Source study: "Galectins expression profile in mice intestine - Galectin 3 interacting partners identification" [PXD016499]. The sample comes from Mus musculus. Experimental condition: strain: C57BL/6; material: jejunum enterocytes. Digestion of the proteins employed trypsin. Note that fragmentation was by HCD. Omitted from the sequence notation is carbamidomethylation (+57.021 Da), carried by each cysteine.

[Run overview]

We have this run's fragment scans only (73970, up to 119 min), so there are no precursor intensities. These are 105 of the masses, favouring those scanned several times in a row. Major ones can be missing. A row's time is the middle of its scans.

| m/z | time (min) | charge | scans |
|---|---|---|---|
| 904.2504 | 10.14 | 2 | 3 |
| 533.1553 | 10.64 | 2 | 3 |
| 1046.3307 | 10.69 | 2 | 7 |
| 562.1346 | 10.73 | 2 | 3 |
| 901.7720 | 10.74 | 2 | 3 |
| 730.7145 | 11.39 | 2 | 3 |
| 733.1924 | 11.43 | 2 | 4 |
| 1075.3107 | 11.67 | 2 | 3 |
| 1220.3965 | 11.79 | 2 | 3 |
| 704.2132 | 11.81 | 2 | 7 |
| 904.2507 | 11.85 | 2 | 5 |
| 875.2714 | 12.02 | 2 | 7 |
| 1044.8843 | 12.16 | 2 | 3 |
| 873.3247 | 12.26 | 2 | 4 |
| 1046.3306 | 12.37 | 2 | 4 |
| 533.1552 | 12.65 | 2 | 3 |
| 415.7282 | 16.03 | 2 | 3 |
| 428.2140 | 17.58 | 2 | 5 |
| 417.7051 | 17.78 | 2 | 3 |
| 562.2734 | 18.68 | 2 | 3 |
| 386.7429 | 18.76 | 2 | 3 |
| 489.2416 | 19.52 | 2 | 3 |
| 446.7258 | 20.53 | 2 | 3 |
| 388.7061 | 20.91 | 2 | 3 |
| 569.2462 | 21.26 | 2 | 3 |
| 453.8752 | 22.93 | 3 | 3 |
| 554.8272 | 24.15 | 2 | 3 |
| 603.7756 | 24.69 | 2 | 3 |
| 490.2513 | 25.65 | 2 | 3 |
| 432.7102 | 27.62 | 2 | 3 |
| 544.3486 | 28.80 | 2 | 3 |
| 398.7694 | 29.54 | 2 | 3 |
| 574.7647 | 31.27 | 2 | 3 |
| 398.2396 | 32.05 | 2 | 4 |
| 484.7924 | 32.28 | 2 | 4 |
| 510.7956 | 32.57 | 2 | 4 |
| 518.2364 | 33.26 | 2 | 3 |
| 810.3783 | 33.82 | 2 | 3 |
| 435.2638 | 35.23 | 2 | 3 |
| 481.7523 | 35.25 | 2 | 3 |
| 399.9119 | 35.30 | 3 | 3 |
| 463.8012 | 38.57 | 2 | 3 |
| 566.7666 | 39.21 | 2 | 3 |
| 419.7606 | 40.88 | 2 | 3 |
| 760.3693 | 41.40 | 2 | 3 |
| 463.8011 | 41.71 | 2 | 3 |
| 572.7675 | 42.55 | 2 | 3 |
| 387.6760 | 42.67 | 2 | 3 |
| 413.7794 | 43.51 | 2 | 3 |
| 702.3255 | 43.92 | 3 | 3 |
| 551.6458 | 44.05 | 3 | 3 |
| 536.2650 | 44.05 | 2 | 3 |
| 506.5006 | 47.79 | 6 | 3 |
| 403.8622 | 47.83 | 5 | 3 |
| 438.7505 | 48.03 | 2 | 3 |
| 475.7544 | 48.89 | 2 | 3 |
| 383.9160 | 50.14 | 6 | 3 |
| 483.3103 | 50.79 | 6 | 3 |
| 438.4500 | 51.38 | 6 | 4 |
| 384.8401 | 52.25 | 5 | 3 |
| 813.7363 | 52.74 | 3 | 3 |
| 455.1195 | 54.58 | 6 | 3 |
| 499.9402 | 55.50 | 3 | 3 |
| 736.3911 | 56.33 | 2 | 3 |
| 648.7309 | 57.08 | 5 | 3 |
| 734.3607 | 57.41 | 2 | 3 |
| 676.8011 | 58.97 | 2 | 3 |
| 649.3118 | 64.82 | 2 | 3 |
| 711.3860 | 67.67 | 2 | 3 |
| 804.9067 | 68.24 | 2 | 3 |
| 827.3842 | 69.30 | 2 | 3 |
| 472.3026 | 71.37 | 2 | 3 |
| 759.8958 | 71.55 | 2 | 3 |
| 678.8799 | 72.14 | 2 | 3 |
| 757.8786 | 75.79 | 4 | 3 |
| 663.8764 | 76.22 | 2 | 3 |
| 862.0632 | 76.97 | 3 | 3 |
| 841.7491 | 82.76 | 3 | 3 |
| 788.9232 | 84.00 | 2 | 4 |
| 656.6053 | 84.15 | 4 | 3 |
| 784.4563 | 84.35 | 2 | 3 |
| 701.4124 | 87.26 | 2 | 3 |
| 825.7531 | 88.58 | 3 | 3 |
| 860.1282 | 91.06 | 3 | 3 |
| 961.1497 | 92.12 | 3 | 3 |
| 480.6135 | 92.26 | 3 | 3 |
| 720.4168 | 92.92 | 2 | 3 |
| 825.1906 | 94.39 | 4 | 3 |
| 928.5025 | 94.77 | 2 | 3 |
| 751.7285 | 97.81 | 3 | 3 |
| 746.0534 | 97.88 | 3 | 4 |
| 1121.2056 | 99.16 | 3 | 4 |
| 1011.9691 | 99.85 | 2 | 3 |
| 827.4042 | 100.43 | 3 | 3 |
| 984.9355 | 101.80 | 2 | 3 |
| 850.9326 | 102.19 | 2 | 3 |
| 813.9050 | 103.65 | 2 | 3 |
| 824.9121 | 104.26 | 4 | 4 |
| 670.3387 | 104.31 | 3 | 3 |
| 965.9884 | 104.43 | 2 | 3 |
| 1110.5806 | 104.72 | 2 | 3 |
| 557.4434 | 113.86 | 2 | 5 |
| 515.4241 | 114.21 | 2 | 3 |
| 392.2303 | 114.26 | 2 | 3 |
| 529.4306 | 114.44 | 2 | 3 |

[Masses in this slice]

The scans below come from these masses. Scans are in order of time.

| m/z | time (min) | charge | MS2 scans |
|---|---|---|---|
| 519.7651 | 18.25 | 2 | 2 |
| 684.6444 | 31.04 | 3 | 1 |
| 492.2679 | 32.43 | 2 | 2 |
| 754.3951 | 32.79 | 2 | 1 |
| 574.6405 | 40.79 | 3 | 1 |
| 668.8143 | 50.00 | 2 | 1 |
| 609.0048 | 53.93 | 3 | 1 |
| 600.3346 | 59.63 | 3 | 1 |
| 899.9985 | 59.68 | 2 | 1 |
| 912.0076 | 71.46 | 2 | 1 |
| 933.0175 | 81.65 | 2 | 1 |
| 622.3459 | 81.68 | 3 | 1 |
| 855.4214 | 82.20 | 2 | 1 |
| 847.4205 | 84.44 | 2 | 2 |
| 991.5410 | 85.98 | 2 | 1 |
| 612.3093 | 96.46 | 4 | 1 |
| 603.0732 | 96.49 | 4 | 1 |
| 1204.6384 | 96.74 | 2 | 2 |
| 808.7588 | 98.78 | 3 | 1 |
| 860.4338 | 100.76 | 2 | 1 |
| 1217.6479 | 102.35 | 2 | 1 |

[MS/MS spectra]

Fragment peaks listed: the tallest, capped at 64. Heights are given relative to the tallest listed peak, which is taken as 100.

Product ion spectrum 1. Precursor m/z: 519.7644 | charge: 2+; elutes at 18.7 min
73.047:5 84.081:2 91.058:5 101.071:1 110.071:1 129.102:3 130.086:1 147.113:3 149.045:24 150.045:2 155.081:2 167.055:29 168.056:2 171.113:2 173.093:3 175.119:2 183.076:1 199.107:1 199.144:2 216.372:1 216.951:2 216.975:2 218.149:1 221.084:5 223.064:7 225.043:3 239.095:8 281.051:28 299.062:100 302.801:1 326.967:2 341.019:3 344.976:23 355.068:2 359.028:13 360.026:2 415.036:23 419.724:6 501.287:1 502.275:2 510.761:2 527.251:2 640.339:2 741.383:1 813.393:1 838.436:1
Fragment assignments:
m/z 147.113: y1
m/z 527.251: y4
m/z 640.339: y5
m/z 741.383: y6
m/z 838.436: y7
m/z 419.724: y7^2
m/z 129.102: y1-H2O
m/z 130.086: y1-NH3
m/z 183.076: b2-H2O
m/z 173.093: a2
m/z 510.761: precursor-H2O^2
m/z 84.081: immonium K-NH3
m/z 110.071: immonium H
Candidate peptides:
1) EAPTLHNEK: strong, 90%

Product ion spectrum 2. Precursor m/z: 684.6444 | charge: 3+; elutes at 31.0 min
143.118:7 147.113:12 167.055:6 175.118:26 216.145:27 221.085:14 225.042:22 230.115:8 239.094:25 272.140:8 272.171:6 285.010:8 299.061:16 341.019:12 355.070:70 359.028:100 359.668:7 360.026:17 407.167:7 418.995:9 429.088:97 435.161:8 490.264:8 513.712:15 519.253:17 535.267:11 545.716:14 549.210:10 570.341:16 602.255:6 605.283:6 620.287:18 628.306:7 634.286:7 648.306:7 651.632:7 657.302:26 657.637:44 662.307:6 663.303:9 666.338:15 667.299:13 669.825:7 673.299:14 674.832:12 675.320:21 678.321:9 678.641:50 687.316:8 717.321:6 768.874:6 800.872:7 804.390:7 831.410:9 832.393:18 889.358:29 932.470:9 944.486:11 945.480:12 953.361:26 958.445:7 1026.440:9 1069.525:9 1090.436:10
Fragment assignments:
m/z 175.118: y1
m/z 519.253: y4
m/z 634.286: y5
m/z 953.361: y8
m/z 1090.436: y9
m/z 545.716: y9^2
m/z 602.255: y10^2
m/z 687.316: y12^2
m/z 800.872: y14^2
m/z 717.321: y6-CH4SO
m/z 768.874: y14-CH4SO^2
m/z 435.161: b4-NH3
m/z 549.210: b5-NH3
m/z 359.668: b7-H2O^2
m/z 831.410: b8-H2O
m/z 832.393: b8-NH3
m/z 944.486: b9-H2O
m/z 945.480: b9-NH3
m/z 230.115: a2
m/z 678.641: precursor-H2O^3
Candidate peptides:
1) QEGHNLGLLHGDM(ox)DQSER: strong, 90%

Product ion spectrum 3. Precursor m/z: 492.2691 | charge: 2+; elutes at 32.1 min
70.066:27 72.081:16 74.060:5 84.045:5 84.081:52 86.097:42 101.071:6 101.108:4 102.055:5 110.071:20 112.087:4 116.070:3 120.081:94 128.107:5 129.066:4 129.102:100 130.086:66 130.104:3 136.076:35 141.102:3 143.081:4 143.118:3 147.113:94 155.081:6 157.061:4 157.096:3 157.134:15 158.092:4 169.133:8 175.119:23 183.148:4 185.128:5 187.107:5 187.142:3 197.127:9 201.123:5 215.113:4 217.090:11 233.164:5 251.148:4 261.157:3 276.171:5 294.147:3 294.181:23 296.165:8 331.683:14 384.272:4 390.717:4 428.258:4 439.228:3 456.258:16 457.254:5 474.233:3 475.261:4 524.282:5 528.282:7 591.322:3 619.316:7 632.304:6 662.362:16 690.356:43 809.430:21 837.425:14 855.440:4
Fragment assignments:
m/z 147.113: y1
m/z 294.181: y2
m/z 528.282: y4
m/z 185.128: b2
m/z 456.258: b4
m/z 619.316: b5
m/z 690.356: b6
m/z 837.425: b7
m/z 129.102: y1-H2O
m/z 130.086: y1-NH3
m/z 276.171: y2-H2O
m/z 439.228: b4-NH3
m/z 157.134: a2
m/z 428.258: a4
m/z 591.322: a5
m/z 662.362: a6
m/z 809.430: a7
m/z 84.081: immonium K-NH3
m/z 86.097: immonium L/I
m/z 101.108: immonium K
m/z 112.087: immonium R-NH3
m/z 120.081: immonium F
m/z 136.076: immonium Y
m/z 130.104: y1-H2O M+1
Candidate peptides:
1) AIRDYAFK: very strong, 99%

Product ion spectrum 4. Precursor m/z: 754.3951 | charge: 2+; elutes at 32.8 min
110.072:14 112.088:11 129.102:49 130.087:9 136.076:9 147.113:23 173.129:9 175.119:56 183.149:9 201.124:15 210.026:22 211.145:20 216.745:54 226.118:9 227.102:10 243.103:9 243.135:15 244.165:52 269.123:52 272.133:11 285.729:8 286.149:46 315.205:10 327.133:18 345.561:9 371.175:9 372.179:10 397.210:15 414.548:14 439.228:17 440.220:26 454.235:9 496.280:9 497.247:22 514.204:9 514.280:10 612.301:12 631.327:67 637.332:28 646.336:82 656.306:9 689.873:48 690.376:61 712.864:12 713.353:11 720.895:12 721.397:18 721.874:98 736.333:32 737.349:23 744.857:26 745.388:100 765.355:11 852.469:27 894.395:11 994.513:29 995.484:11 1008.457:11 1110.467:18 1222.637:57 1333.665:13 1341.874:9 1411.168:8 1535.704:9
Fragment assignments:
m/z 175.119: y1
m/z 852.469: y7
m/z 1222.637: y10
m/z 689.873: y11^2
m/z 286.149: b2
m/z 994.513: b8
m/z 1333.665: b11
m/z 272.133: y2-NH3
m/z 497.247: y4-NH3
m/z 269.123: b2-NH3
m/z 745.388: precursor-H2O^2
m/z 371.175: int(PLC)
m/z 112.088: immonium R-NH3
m/z 690.376: y11^2 M+1
Candidate peptides:
1) ERPLCPLQPQNR: very strong, 99%

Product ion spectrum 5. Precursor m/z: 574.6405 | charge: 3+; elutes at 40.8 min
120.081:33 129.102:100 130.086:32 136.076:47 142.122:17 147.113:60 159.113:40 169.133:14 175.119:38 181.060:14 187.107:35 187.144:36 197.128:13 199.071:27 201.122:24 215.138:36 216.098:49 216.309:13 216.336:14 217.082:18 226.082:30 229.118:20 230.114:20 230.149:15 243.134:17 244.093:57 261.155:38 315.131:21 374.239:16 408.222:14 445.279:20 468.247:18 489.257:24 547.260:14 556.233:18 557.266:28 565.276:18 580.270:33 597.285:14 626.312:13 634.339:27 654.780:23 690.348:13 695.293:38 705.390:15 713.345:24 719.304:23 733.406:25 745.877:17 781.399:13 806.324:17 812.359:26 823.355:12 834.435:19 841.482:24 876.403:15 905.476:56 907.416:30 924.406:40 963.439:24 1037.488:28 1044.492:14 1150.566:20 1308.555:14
Fragment assignments:
m/z 147.113: y1
m/z 408.222: y3
m/z 580.270: y5
m/z 695.293: y6
m/z 823.355: y7
m/z 924.406: y8
m/z 1037.488: y9
m/z 1150.566: y10
m/z 215.138: b2
m/z 129.102: y1-H2O
m/z 130.086: y1-NH3
m/z 806.324: y7-NH3
m/z 745.877: y13-NH3^2
m/z 197.128: b2-H2O
m/z 187.144: a2
m/z 120.081: immonium F
Candidate peptides:
1) LTQTKIITQDGDNFK: very strong, 99%

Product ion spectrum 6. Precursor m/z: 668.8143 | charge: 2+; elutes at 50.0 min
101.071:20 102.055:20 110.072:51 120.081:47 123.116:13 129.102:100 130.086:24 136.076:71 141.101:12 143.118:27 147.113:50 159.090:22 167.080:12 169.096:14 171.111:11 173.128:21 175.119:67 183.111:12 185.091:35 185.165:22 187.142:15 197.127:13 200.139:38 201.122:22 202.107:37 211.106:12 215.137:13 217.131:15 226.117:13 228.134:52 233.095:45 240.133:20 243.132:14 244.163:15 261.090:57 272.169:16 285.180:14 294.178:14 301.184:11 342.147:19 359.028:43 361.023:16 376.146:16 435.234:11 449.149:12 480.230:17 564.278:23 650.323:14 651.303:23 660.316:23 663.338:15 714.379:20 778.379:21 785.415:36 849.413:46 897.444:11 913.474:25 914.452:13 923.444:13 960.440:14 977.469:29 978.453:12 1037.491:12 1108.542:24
Fragment assignments:
m/z 175.119: y1
m/z 435.234: y3
m/z 564.278: y4
m/z 778.379: y6
m/z 849.413: y7
m/z 977.469: y8
m/z 261.090: b2
m/z 714.379: y6-CH4SO
m/z 785.415: y7-CH4SO
m/z 913.474: y8-CH4SO
m/z 960.440: y8-NH3
m/z 480.230: y8-H2O^2
m/z 342.147: b3-H2O
m/z 102.055: a1
m/z 233.095: a2
m/z 101.071: immonium Q
Candidate peptides:
1) EMVQADVELM(ox)R: very strong, 99%

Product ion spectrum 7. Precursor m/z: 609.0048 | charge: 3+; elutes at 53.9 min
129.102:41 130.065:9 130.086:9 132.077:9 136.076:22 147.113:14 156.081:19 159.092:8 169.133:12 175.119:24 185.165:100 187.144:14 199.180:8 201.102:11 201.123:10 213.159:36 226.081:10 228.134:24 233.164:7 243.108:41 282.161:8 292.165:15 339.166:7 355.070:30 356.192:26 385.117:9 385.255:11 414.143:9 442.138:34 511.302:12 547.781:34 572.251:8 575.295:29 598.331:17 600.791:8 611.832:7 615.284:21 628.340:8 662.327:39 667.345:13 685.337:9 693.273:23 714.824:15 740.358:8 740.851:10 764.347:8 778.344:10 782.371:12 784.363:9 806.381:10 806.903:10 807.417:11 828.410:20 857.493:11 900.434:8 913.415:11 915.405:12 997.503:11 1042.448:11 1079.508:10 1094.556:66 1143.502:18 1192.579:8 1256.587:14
Fragment assignments:
m/z 175.119: y1
m/z 385.255: y3
m/z 628.340: y5
m/z 997.503: y9
m/z 1094.556: y10
m/z 547.781: y10^2
m/z 611.832: y11^2
m/z 213.159: b2
m/z 185.165: a2
m/z 136.076: immonium Y
Candidate peptides:
1) LVLNYKPPSNAQDLPR: strong, 90%
Probable second peptide in the scan: VINQILTEMDGM(ox)STKK (3+), giving y1 147.113, y6 667.345, y7 782.371, y8 913.415, y9 1042.448, y10 1143.502, y11 1256.587

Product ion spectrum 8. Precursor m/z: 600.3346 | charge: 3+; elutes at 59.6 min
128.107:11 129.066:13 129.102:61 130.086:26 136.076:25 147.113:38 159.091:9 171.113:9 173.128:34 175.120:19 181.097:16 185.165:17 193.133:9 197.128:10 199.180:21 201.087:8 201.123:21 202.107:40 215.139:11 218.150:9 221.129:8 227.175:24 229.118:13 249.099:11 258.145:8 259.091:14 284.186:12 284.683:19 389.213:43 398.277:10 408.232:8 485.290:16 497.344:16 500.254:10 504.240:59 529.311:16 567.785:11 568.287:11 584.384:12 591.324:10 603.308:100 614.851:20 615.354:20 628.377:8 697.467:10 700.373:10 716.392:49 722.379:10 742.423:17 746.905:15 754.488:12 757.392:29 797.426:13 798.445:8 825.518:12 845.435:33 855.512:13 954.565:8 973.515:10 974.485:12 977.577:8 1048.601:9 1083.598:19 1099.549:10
Fragment assignments:
m/z 147.113: y1
m/z 218.150: y2
m/z 389.213: y4
m/z 504.240: y5
m/z 603.308: y6
m/z 716.392: y7
m/z 845.435: y8
m/z 974.485: y9
m/z 398.277: b4
m/z 497.344: b5
m/z 584.384: b6
m/z 697.467: b7
m/z 754.488: b8
m/z 825.518: b9
m/z 954.565: b10
m/z 1083.598: b11
m/z 130.086: y1-NH3
m/z 201.123: y2-NH3
m/z 129.102: a2
m/z 129.066: int(GA)
m/z 171.113: int(IG)
m/z 201.087: int(AE)
m/z 258.145: int(SIG)
m/z 259.091: int(EE)
Candidate peptides:
1) GVKLVSIGAEEIVDGNAK: very strong, 99%

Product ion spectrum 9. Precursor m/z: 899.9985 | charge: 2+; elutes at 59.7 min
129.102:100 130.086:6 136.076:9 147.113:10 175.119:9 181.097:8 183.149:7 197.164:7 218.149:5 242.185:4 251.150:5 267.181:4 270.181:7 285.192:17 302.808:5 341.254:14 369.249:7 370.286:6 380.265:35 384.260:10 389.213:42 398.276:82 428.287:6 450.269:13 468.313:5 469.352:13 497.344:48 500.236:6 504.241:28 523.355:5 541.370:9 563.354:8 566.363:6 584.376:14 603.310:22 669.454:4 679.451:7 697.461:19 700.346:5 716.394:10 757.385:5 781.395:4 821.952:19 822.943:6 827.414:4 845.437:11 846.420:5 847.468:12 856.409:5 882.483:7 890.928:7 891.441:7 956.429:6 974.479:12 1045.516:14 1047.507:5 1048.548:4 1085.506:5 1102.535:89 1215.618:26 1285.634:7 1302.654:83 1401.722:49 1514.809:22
The same neutral mass as scan 8, in a different charge state and at about the same time. The peaks in common include that scan's y1, y2, y4, y5, y6, y7, y8 and y9.
Fragment assignments:
m/z 147.113: y1
m/z 218.149: y2
m/z 389.213: y4
m/z 504.241: y5
m/z 603.310: y6
m/z 716.394: y7
m/z 845.437: y8
m/z 974.479: y9
m/z 1045.516: y10
m/z 1102.535: y11
m/z 1215.618: y12
m/z 1302.654: y13
m/z 1401.722: y14
m/z 1514.809: y15
m/z 821.952: y16^2
m/z 285.192: b3
m/z 398.276: b4
m/z 497.344: b5
m/z 584.376: b6
m/z 697.461: b7
m/z 130.086: y1-NH3
m/z 1085.506: y11-NH3
m/z 1285.634: y13-NH3
m/z 267.181: b3-H2O
m/z 380.265: b4-H2O
m/z 566.363: b6-H2O
m/z 679.451: b7-H2O
m/z 129.102: a2
m/z 469.352: a5
m/z 242.185: int(KL)
m/z 341.254: int(VKL)
m/z 428.287: int(KLVS)
Candidate peptides:
1) GVKLVSIGAEEIVDGNAK: very strong, 99%

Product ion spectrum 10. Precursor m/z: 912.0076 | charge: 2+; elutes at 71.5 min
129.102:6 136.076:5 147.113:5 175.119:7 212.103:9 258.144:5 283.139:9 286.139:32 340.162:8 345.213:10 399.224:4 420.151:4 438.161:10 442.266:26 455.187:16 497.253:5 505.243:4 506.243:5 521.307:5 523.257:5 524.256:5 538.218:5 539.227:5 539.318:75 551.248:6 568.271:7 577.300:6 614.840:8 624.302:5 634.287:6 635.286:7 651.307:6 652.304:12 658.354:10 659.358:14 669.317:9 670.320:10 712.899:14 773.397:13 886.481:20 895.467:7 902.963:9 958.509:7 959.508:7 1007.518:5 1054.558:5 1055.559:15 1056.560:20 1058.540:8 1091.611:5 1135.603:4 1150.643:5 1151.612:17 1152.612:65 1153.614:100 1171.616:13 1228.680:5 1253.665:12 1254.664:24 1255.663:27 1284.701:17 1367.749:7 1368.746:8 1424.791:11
Fragment assignments:
m/z 147.113: y1
m/z 345.213: y3
m/z 442.266: y4
m/z 539.318: y5
m/z 1091.611: y9
m/z 1228.680: y10
m/z 614.840: y10^2
m/z 1424.791: y12
m/z 712.899: y12^2
m/z 286.139: b3
m/z 399.224: b4
m/z 895.467: b8
m/z 1058.540: b9
m/z 1171.616: b10
m/z 1284.701: b11
m/z 129.102: y1-H2O
m/z 521.307: y5-H2O
m/z 1153.614: b10-H2O
m/z 577.300: b10-H2O^2
m/z 258.144: a3
m/z 497.253: int(PVHY)
m/z 773.397: int(PVHYYL)
m/z 136.076: immonium Y
Candidate peptides:
1) ADVIPVHYYLIPPPTK: very strong, 99%

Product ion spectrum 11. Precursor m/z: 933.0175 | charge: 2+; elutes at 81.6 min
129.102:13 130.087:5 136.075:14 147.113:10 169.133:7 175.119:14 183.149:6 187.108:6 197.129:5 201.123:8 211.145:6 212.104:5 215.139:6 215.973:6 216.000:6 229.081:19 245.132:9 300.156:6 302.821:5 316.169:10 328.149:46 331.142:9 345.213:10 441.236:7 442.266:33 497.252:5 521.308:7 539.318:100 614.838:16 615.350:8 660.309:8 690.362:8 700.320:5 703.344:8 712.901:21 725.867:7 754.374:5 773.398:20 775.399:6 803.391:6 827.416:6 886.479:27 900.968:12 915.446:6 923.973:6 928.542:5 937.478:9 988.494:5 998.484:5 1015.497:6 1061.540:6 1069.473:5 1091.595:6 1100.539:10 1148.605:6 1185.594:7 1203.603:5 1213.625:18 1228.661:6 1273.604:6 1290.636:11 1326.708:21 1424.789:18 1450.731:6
Against scan 10, this peptide measures about 42.02 Da heavier. Shared peaks include that scan's y1, y3, y4, y5, y10, y10^2, y12 and y12^2. Moved by the same mass: that scan's b4 to 441.236, b8 to 937.478, b9 to 1100.539, b10 to 1213.625, b11 to 1326.708.
Fragment assignments:
m/z 147.113: y1
m/z 345.213: y3
m/z 442.266: y4
m/z 539.318: y5
m/z 928.542: y8
m/z 1228.661: y10
m/z 614.838: y10^2
m/z 1424.789: y12
m/z 712.901: y12^2
m/z 229.081: b2
m/z 328.149: b3
m/z 441.236: b4
m/z 937.478: b8
m/z 1100.539: b9
m/z 1213.625: b10
m/z 1326.708: b11
m/z 129.102: y1-H2O
m/z 130.087: y1-NH3
m/z 521.308: y5-H2O
m/z 300.156: a3
m/z 169.133: int(PV-CO)
m/z 183.149: int(IP-CO)
m/z 197.129: int(PV)
m/z 211.145: int(IP)
m/z 497.252: int(PVHY)
m/z 660.309: int(PVHYY)
m/z 773.398: int(PVHYYL)
m/z 136.075: immonium Y
Candidate peptides:
1) (ac)-ADVIPVHYYLIPPPTK: moderate, 80%

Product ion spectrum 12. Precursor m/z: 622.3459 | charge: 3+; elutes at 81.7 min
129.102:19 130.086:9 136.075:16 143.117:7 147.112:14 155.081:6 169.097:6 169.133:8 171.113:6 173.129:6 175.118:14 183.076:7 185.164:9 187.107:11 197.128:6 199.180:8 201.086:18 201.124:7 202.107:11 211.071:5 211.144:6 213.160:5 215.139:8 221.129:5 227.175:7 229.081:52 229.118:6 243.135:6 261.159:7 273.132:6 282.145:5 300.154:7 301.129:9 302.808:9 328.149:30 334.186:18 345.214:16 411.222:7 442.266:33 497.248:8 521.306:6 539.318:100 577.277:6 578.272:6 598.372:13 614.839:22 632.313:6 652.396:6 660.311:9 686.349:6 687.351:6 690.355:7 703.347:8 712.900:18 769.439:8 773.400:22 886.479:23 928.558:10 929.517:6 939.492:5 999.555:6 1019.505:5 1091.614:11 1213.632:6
Against scan 10, the neutral mass is about 42.02 Da heavier. Recurring here: that scan's y1, y3, y4, y5, y9, y10^2 and y12^2. Moved by the same mass: that scan's b3 to 328.149, b10 to 1213.632.
Fragment assignments:
m/z 147.112: y1
m/z 345.214: y3
m/z 442.266: y4
m/z 539.318: y5
m/z 652.396: y6
m/z 928.558: y8
m/z 1091.614: y9
m/z 614.839: y10^2
m/z 712.900: y12^2
m/z 769.439: y13^2
m/z 229.081: b2
m/z 328.149: b3
m/z 1213.632: b10
m/z 129.102: y1-H2O
m/z 130.086: y1-NH3
m/z 521.306: y5-H2O
m/z 261.159: y5-H2O^2
m/z 211.071: b2-H2O
m/z 201.086: a2
m/z 300.154: a3
m/z 169.133: int(PV-CO)
m/z 185.164: int(VI-CO)
m/z 197.128: int(PV)
m/z 199.180: int(LI-CO)
m/z 211.144: int(IP)
m/z 213.160: int(VI)
m/z 227.175: int(LI)
m/z 273.132: int(HY-CO)
m/z 301.129: int(HY)
m/z 334.186: int(PVH)
m/z 497.248: int(PVHY)
m/z 577.277: int(HYYL)
m/z 660.311: int(PVHYY)
m/z 773.400: int(PVHYYL)
m/z 136.075: immonium Y
Candidate peptides:
1) (ac)-ADVIPVHYYLIPPPTK: strong, 85%

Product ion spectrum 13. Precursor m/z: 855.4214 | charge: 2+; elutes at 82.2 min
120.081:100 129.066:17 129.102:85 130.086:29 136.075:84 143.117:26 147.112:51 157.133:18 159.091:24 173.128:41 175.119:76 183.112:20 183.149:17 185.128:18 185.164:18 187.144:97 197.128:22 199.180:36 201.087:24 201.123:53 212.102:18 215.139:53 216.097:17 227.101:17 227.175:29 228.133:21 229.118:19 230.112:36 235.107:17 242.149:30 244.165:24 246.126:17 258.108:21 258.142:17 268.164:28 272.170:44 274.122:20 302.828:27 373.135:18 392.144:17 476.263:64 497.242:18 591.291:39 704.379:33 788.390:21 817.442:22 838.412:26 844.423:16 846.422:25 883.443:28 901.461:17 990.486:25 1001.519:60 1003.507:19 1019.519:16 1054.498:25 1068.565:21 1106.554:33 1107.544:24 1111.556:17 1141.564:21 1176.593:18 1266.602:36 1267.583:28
Fragment assignments:
m/z 175.119: y1
m/z 272.170: y2
m/z 476.263: y4
m/z 591.291: y5
m/z 704.379: y6
m/z 817.442: y7
m/z 1019.519: y8
m/z 1106.554: y9
m/z 1266.602: y10
m/z 215.139: b2
m/z 1001.519: y8-H2O
m/z 197.128: b2-H2O
m/z 187.144: a2
m/z 846.422: precursor-H2O^2
m/z 120.081: immonium F
m/z 159.091: immonium W
Candidate peptides:
1) TLTQCSW(ox)LLDGFPR: strong, 90%

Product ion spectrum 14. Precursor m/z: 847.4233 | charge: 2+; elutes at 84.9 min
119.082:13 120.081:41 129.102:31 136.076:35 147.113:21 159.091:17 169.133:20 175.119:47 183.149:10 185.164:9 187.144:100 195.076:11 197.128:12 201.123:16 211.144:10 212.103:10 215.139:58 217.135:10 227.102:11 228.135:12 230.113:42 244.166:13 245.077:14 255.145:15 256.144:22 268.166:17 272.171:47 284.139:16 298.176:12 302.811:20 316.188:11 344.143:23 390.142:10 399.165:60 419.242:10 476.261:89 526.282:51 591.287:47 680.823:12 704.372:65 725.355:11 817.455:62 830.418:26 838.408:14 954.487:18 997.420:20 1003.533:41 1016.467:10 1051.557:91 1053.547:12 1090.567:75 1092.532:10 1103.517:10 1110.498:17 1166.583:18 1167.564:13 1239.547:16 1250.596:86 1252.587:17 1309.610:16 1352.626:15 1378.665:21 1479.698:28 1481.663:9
Against scan 13, the neutral mass is about 16.00 Da lighter. Shared peaks include that scan's b2, y1, y2, y4, y5, y6 and y7. Moved by the same mass: scan 13's y8 to 1003.533, y9 to 1090.567, y10 to 1250.596.
Fragment assignments:
m/z 175.119: y1
m/z 272.171: y2
m/z 419.242: y3
m/z 476.261: y4
m/z 591.287: y5
m/z 704.372: y6
m/z 817.455: y7
m/z 1003.533: y8
m/z 1090.567: y9
m/z 1250.596: y10
m/z 1378.665: y11
m/z 1479.698: y12
m/z 215.139: b2
m/z 316.188: b3
m/z 255.145: y2-NH3
m/z 680.823: y11-H2O^2
m/z 197.128: b2-H2O
m/z 298.176: b3-H2O
m/z 187.144: a2
m/z 838.408: precursor-H2O^2
m/z 212.103: int(TQ-H2O)
m/z 230.113: int(TQ)
m/z 390.142: int(TQC)
m/z 120.081: immonium F
m/z 159.091: immonium W
Candidate peptides:
1) TLTQCSWLLDGFPR: very strong, 99%

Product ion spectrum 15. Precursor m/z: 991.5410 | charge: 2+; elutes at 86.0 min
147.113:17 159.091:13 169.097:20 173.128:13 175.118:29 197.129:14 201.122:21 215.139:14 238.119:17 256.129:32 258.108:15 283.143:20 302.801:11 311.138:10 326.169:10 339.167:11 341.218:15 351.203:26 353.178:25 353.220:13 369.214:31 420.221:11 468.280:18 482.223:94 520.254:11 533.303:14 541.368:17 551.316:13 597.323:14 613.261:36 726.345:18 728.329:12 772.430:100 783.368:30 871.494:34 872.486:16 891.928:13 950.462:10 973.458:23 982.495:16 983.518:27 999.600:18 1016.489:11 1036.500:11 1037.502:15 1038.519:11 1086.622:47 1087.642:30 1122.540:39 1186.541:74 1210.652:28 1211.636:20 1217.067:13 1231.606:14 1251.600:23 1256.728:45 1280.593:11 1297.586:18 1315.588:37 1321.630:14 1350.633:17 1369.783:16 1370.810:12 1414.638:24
Fragment assignments:
m/z 175.118: y1
m/z 772.430: y7
m/z 871.494: y8
m/z 999.600: y9
m/z 1086.622: y10
m/z 1256.728: y12
m/z 353.178: b3
m/z 482.223: b4
m/z 613.261: b5
m/z 726.345: b6
m/z 783.368: b7
m/z 1210.652: b11
m/z 197.129: a2
Candidate peptides:
1) (pyro)-QLQEMLGLSKVPVTQATR: very strong, 99%

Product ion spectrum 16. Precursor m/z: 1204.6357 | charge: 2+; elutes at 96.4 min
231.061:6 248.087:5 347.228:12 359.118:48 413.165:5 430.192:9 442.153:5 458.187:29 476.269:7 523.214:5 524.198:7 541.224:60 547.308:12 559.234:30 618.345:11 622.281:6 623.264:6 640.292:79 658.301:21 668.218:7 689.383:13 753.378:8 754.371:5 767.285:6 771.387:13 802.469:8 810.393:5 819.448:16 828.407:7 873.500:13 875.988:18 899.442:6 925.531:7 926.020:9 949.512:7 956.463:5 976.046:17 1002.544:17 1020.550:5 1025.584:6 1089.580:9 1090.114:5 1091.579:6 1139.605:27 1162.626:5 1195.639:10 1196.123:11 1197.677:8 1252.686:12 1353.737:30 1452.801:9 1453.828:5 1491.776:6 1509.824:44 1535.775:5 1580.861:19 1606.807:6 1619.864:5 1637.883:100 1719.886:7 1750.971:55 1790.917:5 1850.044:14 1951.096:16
Fragment assignments:
m/z 347.228: y3
m/z 476.269: y4
m/z 547.308: y5
m/z 618.345: y6
m/z 689.383: y7
m/z 802.469: y8
m/z 873.500: y9
m/z 1002.544: y10
m/z 1139.605: y11
m/z 1252.686: y12
m/z 1353.737: y13
m/z 1452.801: y14
m/z 1509.824: y15
m/z 1580.861: y16
m/z 1637.883: y17
m/z 819.448: y17^2
m/z 1750.971: y18
m/z 875.988: y18^2
m/z 1850.044: y19
m/z 925.531: y19^2
m/z 1951.096: y20
m/z 976.046: y20^2
m/z 1025.584: y21^2
m/z 231.061: b2
m/z 359.118: b3
m/z 458.187: b4
m/z 559.234: b5
m/z 658.301: b6
m/z 771.387: b7
m/z 828.407: b8
m/z 899.442: b9
m/z 956.463: b10
m/z 1535.775: b15
m/z 1606.807: b16
m/z 1719.886: b17
m/z 1790.917: b18
m/z 1619.864: y17-H2O
m/z 541.224: b5-H2O
m/z 640.292: b6-H2O
m/z 753.378: b7-H2O
m/z 810.393: b8-H2O
m/z 430.192: a4
m/z 1195.639: precursor-H2O^2
m/z 1196.123: precursor-NH3^2
Candidate peptides:
1) DDQVTVIGAGVTLHEALAAAESLK: very strong, 99%

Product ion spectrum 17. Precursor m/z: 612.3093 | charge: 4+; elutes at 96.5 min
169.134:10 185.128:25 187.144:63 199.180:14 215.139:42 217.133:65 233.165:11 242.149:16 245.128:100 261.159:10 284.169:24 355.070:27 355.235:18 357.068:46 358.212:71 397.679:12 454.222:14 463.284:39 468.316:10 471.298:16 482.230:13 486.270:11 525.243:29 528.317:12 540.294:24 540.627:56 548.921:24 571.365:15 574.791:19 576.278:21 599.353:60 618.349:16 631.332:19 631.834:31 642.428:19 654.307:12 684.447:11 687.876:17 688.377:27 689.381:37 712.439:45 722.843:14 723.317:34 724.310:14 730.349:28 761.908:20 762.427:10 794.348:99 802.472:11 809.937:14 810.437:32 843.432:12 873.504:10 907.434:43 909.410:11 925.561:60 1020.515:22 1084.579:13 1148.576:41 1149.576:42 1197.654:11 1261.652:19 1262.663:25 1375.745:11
Fragment assignments:
m/z 618.349: y6
m/z 689.381: y7
m/z 802.472: y8
m/z 873.504: y9
m/z 722.843: b14^2
m/z 810.437: y17-H2O^2
Candidate peptides:
1) DDQVTVIGAGVTLHEALAAAESLK plus a calcium ion in place of two protons (+37.947 Da), site not determined: weak, 40%

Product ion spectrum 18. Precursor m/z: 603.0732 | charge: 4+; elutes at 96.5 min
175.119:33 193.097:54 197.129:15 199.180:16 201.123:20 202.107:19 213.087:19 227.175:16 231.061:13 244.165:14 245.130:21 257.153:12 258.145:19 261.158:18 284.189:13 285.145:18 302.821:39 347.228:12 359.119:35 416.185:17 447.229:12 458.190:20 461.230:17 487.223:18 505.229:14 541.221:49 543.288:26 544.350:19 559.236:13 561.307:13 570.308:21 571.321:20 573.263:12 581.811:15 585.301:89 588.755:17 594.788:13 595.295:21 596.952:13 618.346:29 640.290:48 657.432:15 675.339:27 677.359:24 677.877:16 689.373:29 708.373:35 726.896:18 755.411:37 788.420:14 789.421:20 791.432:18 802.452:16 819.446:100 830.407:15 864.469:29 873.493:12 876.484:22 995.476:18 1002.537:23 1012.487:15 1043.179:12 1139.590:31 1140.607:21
Fragment assignments:
m/z 347.228: y3
m/z 618.346: y6
m/z 689.373: y7
m/z 802.452: y8
m/z 873.493: y9
m/z 1002.537: y10
m/z 1139.590: y11
m/z 570.308: y11^2
m/z 726.896: y14^2
m/z 755.411: y15^2
m/z 819.446: y17^2
m/z 231.061: b2
m/z 359.119: b3
m/z 458.190: b4
m/z 559.236: b5
m/z 561.307: y11-H2O^2
m/z 541.221: b5-H2O
m/z 640.290: b6-H2O
m/z 258.145: int(GVT)
Candidate peptides:
1) DDQVTVIGAGVTLHEALAAAESLK with an M+1 precursor: very strong, 99%

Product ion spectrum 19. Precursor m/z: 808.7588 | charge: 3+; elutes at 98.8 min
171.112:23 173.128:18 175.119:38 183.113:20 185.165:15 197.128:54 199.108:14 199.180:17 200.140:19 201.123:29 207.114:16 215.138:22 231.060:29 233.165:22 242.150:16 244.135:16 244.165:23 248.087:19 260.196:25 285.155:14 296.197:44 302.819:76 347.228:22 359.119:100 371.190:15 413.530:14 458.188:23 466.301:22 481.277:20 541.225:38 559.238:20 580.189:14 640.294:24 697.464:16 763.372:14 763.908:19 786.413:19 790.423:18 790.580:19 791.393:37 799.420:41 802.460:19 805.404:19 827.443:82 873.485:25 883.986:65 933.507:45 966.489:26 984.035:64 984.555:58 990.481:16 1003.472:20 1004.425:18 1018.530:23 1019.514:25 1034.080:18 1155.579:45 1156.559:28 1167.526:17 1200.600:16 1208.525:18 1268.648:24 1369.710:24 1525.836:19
Fragment assignments:
m/z 260.196: y2
m/z 347.228: y3
m/z 802.460: y8
m/z 1155.579: y11
m/z 1369.710: y13
m/z 1525.836: y15
m/z 827.443: y17^2
m/z 883.986: y18^2
m/z 933.507: y19^2
m/z 984.035: y20^2
m/z 231.060: b2
m/z 359.119: b3
m/z 458.188: b4
m/z 559.238: b5
m/z 984.555: y10-H2O
m/z 790.423: y16-NH3^2
m/z 541.225: b5-H2O
m/z 640.294: b6-H2O
m/z 966.489: b20-NH3^2
m/z 171.112: int(IG)
m/z 173.128: int(VT-CO)
m/z 183.113: int(VT-H2O)
m/z 197.128: int(TL-H2O)
m/z 201.123: int(VT)
m/z 215.138: int(TL)
m/z 242.150: int(IGA)
m/z 285.155: int(GAGV)
Candidate peptides:
1) DDQVTVIGAGVTLH(ox)EALAAAESLK: weak, 50%

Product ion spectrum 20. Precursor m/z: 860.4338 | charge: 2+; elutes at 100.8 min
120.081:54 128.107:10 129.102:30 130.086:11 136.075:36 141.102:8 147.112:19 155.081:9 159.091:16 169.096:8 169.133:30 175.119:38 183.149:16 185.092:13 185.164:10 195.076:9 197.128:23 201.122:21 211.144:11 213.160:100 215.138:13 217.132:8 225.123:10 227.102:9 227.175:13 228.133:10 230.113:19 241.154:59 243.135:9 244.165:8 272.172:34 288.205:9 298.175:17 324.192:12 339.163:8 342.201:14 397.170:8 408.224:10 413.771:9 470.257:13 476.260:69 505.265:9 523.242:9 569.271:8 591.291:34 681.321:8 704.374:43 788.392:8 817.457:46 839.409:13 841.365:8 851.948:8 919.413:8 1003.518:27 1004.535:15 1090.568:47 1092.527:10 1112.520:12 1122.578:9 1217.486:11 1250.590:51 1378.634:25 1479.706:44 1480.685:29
Compared with scan 14, this peptide measures about 26.02 Da heavier. The peaks in common include that scan's y4, y5, y6, y7, y8, y9, y10 and y12. Shifted by that mass: that scan's b2 to 241.154, b3 to 342.201.
Fragment assignments:
m/z 175.119: y1
m/z 272.172: y2
m/z 476.260: y4
m/z 591.291: y5
m/z 704.374: y6
m/z 817.457: y7
m/z 1003.518: y8
m/z 1090.568: y9
m/z 1250.590: y10
m/z 1378.634: y11
m/z 1479.706: y12
m/z 241.154: b2
m/z 342.201: b3
m/z 470.257: b4
m/z 681.321: y11-NH3^2
m/z 788.392: y13-NH3^2
m/z 324.192: b3-H2O
m/z 213.160: a2
m/z 197.128: int(LT-H2O)
m/z 215.138: int(LT)
m/z 227.175: int(LL)
m/z 230.113: int(TQ)
m/z 120.081: immonium F
m/z 159.091: immonium W
Candidate peptides:
1) (+26)-TLTQCSWLLDGFPR: moderate, 70%

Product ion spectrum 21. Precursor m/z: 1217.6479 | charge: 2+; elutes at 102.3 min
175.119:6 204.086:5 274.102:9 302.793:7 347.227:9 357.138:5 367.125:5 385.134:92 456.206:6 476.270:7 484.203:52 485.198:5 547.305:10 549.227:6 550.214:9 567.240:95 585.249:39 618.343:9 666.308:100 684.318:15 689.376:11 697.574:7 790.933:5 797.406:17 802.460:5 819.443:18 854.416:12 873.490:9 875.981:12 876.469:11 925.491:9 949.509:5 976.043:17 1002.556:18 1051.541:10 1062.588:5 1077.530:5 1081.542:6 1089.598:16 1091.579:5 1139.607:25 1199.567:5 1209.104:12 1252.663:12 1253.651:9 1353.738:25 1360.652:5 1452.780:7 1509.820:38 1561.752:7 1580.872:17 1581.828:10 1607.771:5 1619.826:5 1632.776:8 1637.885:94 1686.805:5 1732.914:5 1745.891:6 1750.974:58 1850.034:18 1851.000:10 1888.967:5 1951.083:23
Relative to scan 16, this peptide measures about 26.02 Da heavier. Shared peaks include scan 16's y16, y17, y17^2, y18, y18^2, y19, y20 and y20^2. Shifted by that mass: that scan's b3 to 385.134, b4 to 484.203, b5 to 585.249, b6 to 684.318, b7 to 797.406.
Fragment assignments:
m/z 347.227: y3
m/z 476.270: y4
m/z 547.305: y5
m/z 618.343: y6
m/z 689.376: y7
m/z 802.460: y8
m/z 873.490: y9
m/z 1002.556: y10
m/z 1139.607: y11
m/z 1353.738: y13
m/z 1452.780: y14
m/z 1509.820: y15
m/z 1580.872: y16
m/z 790.933: y16^2
m/z 1637.885: y17
m/z 819.443: y17^2
m/z 1750.974: y18
m/z 875.981: y18^2
m/z 1850.034: y19
m/z 1951.083: y20
m/z 976.043: y20^2
m/z 1089.598: y22^2
m/z 385.134: b3
m/z 484.203: b4
m/z 585.249: b5
m/z 684.318: b6
m/z 797.406: b7
m/z 854.416: b8
m/z 1081.542: b11
m/z 1745.891: b17
m/z 367.125: b3-H2O
m/z 567.240: b5-H2O
m/z 666.308: b6-H2O
m/z 357.138: a3
m/z 456.206: a4
Candidate peptides:
1) (+26)-DDQVTVIGAGVTLHEALAAAESLK: strong, 90%

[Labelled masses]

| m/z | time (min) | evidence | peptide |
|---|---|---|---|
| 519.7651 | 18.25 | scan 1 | EAPTLHNEK |
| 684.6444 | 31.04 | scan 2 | QEGHNLGLLHGDM(ox)DQSER |
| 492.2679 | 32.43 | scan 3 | AIRDYAFK |
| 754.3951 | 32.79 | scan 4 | ERPLCPLQPQNR |
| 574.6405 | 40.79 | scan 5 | LTQTKIITQDGDNFK |
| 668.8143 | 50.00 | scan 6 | EMVQADVELM(ox)R |
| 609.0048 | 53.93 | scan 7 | LVLNYKPPSNAQDLPR |
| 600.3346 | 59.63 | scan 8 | GVKLVSIGAEEIVDGNAK |
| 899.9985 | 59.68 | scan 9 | GVKLVSIGAEEIVDGNAK |
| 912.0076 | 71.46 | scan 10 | ADVIPVHYYLIPPPTK |
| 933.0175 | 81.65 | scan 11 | (ac)-ADVIPVHYYLIPPPTK (uncertain) |
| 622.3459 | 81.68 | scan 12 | (ac)-ADVIPVHYYLIPPPTK |
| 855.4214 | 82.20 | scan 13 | TLTQCSW(ox)LLDGFPR |
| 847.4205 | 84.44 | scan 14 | TLTQCSWLLDGFPR |
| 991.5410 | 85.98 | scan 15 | (pyro)-QLQEMLGLSKVPVTQATR |
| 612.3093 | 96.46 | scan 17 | DDQVTVIGAGVTLHEALAAAESLK, carrying a calcium ion in place of two protons (+37.947 Da) at an undetermined site (only a guess) |
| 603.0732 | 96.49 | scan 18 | DDQVTVIGAGVTLHEALAAAESLK with an M+1 precursor |
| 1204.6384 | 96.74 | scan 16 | DDQVTVIGAGVTLHEALAAAESLK |
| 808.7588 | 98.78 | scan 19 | DDQVTVIGAGVTLH(ox)EALAAAESLK (only a guess) |
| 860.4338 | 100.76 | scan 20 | (+26)-TLTQCSWLLDGFPR (uncertain) |
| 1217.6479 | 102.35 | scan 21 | (+26)-DDQVTVIGAGVTLHEALAAAESLK |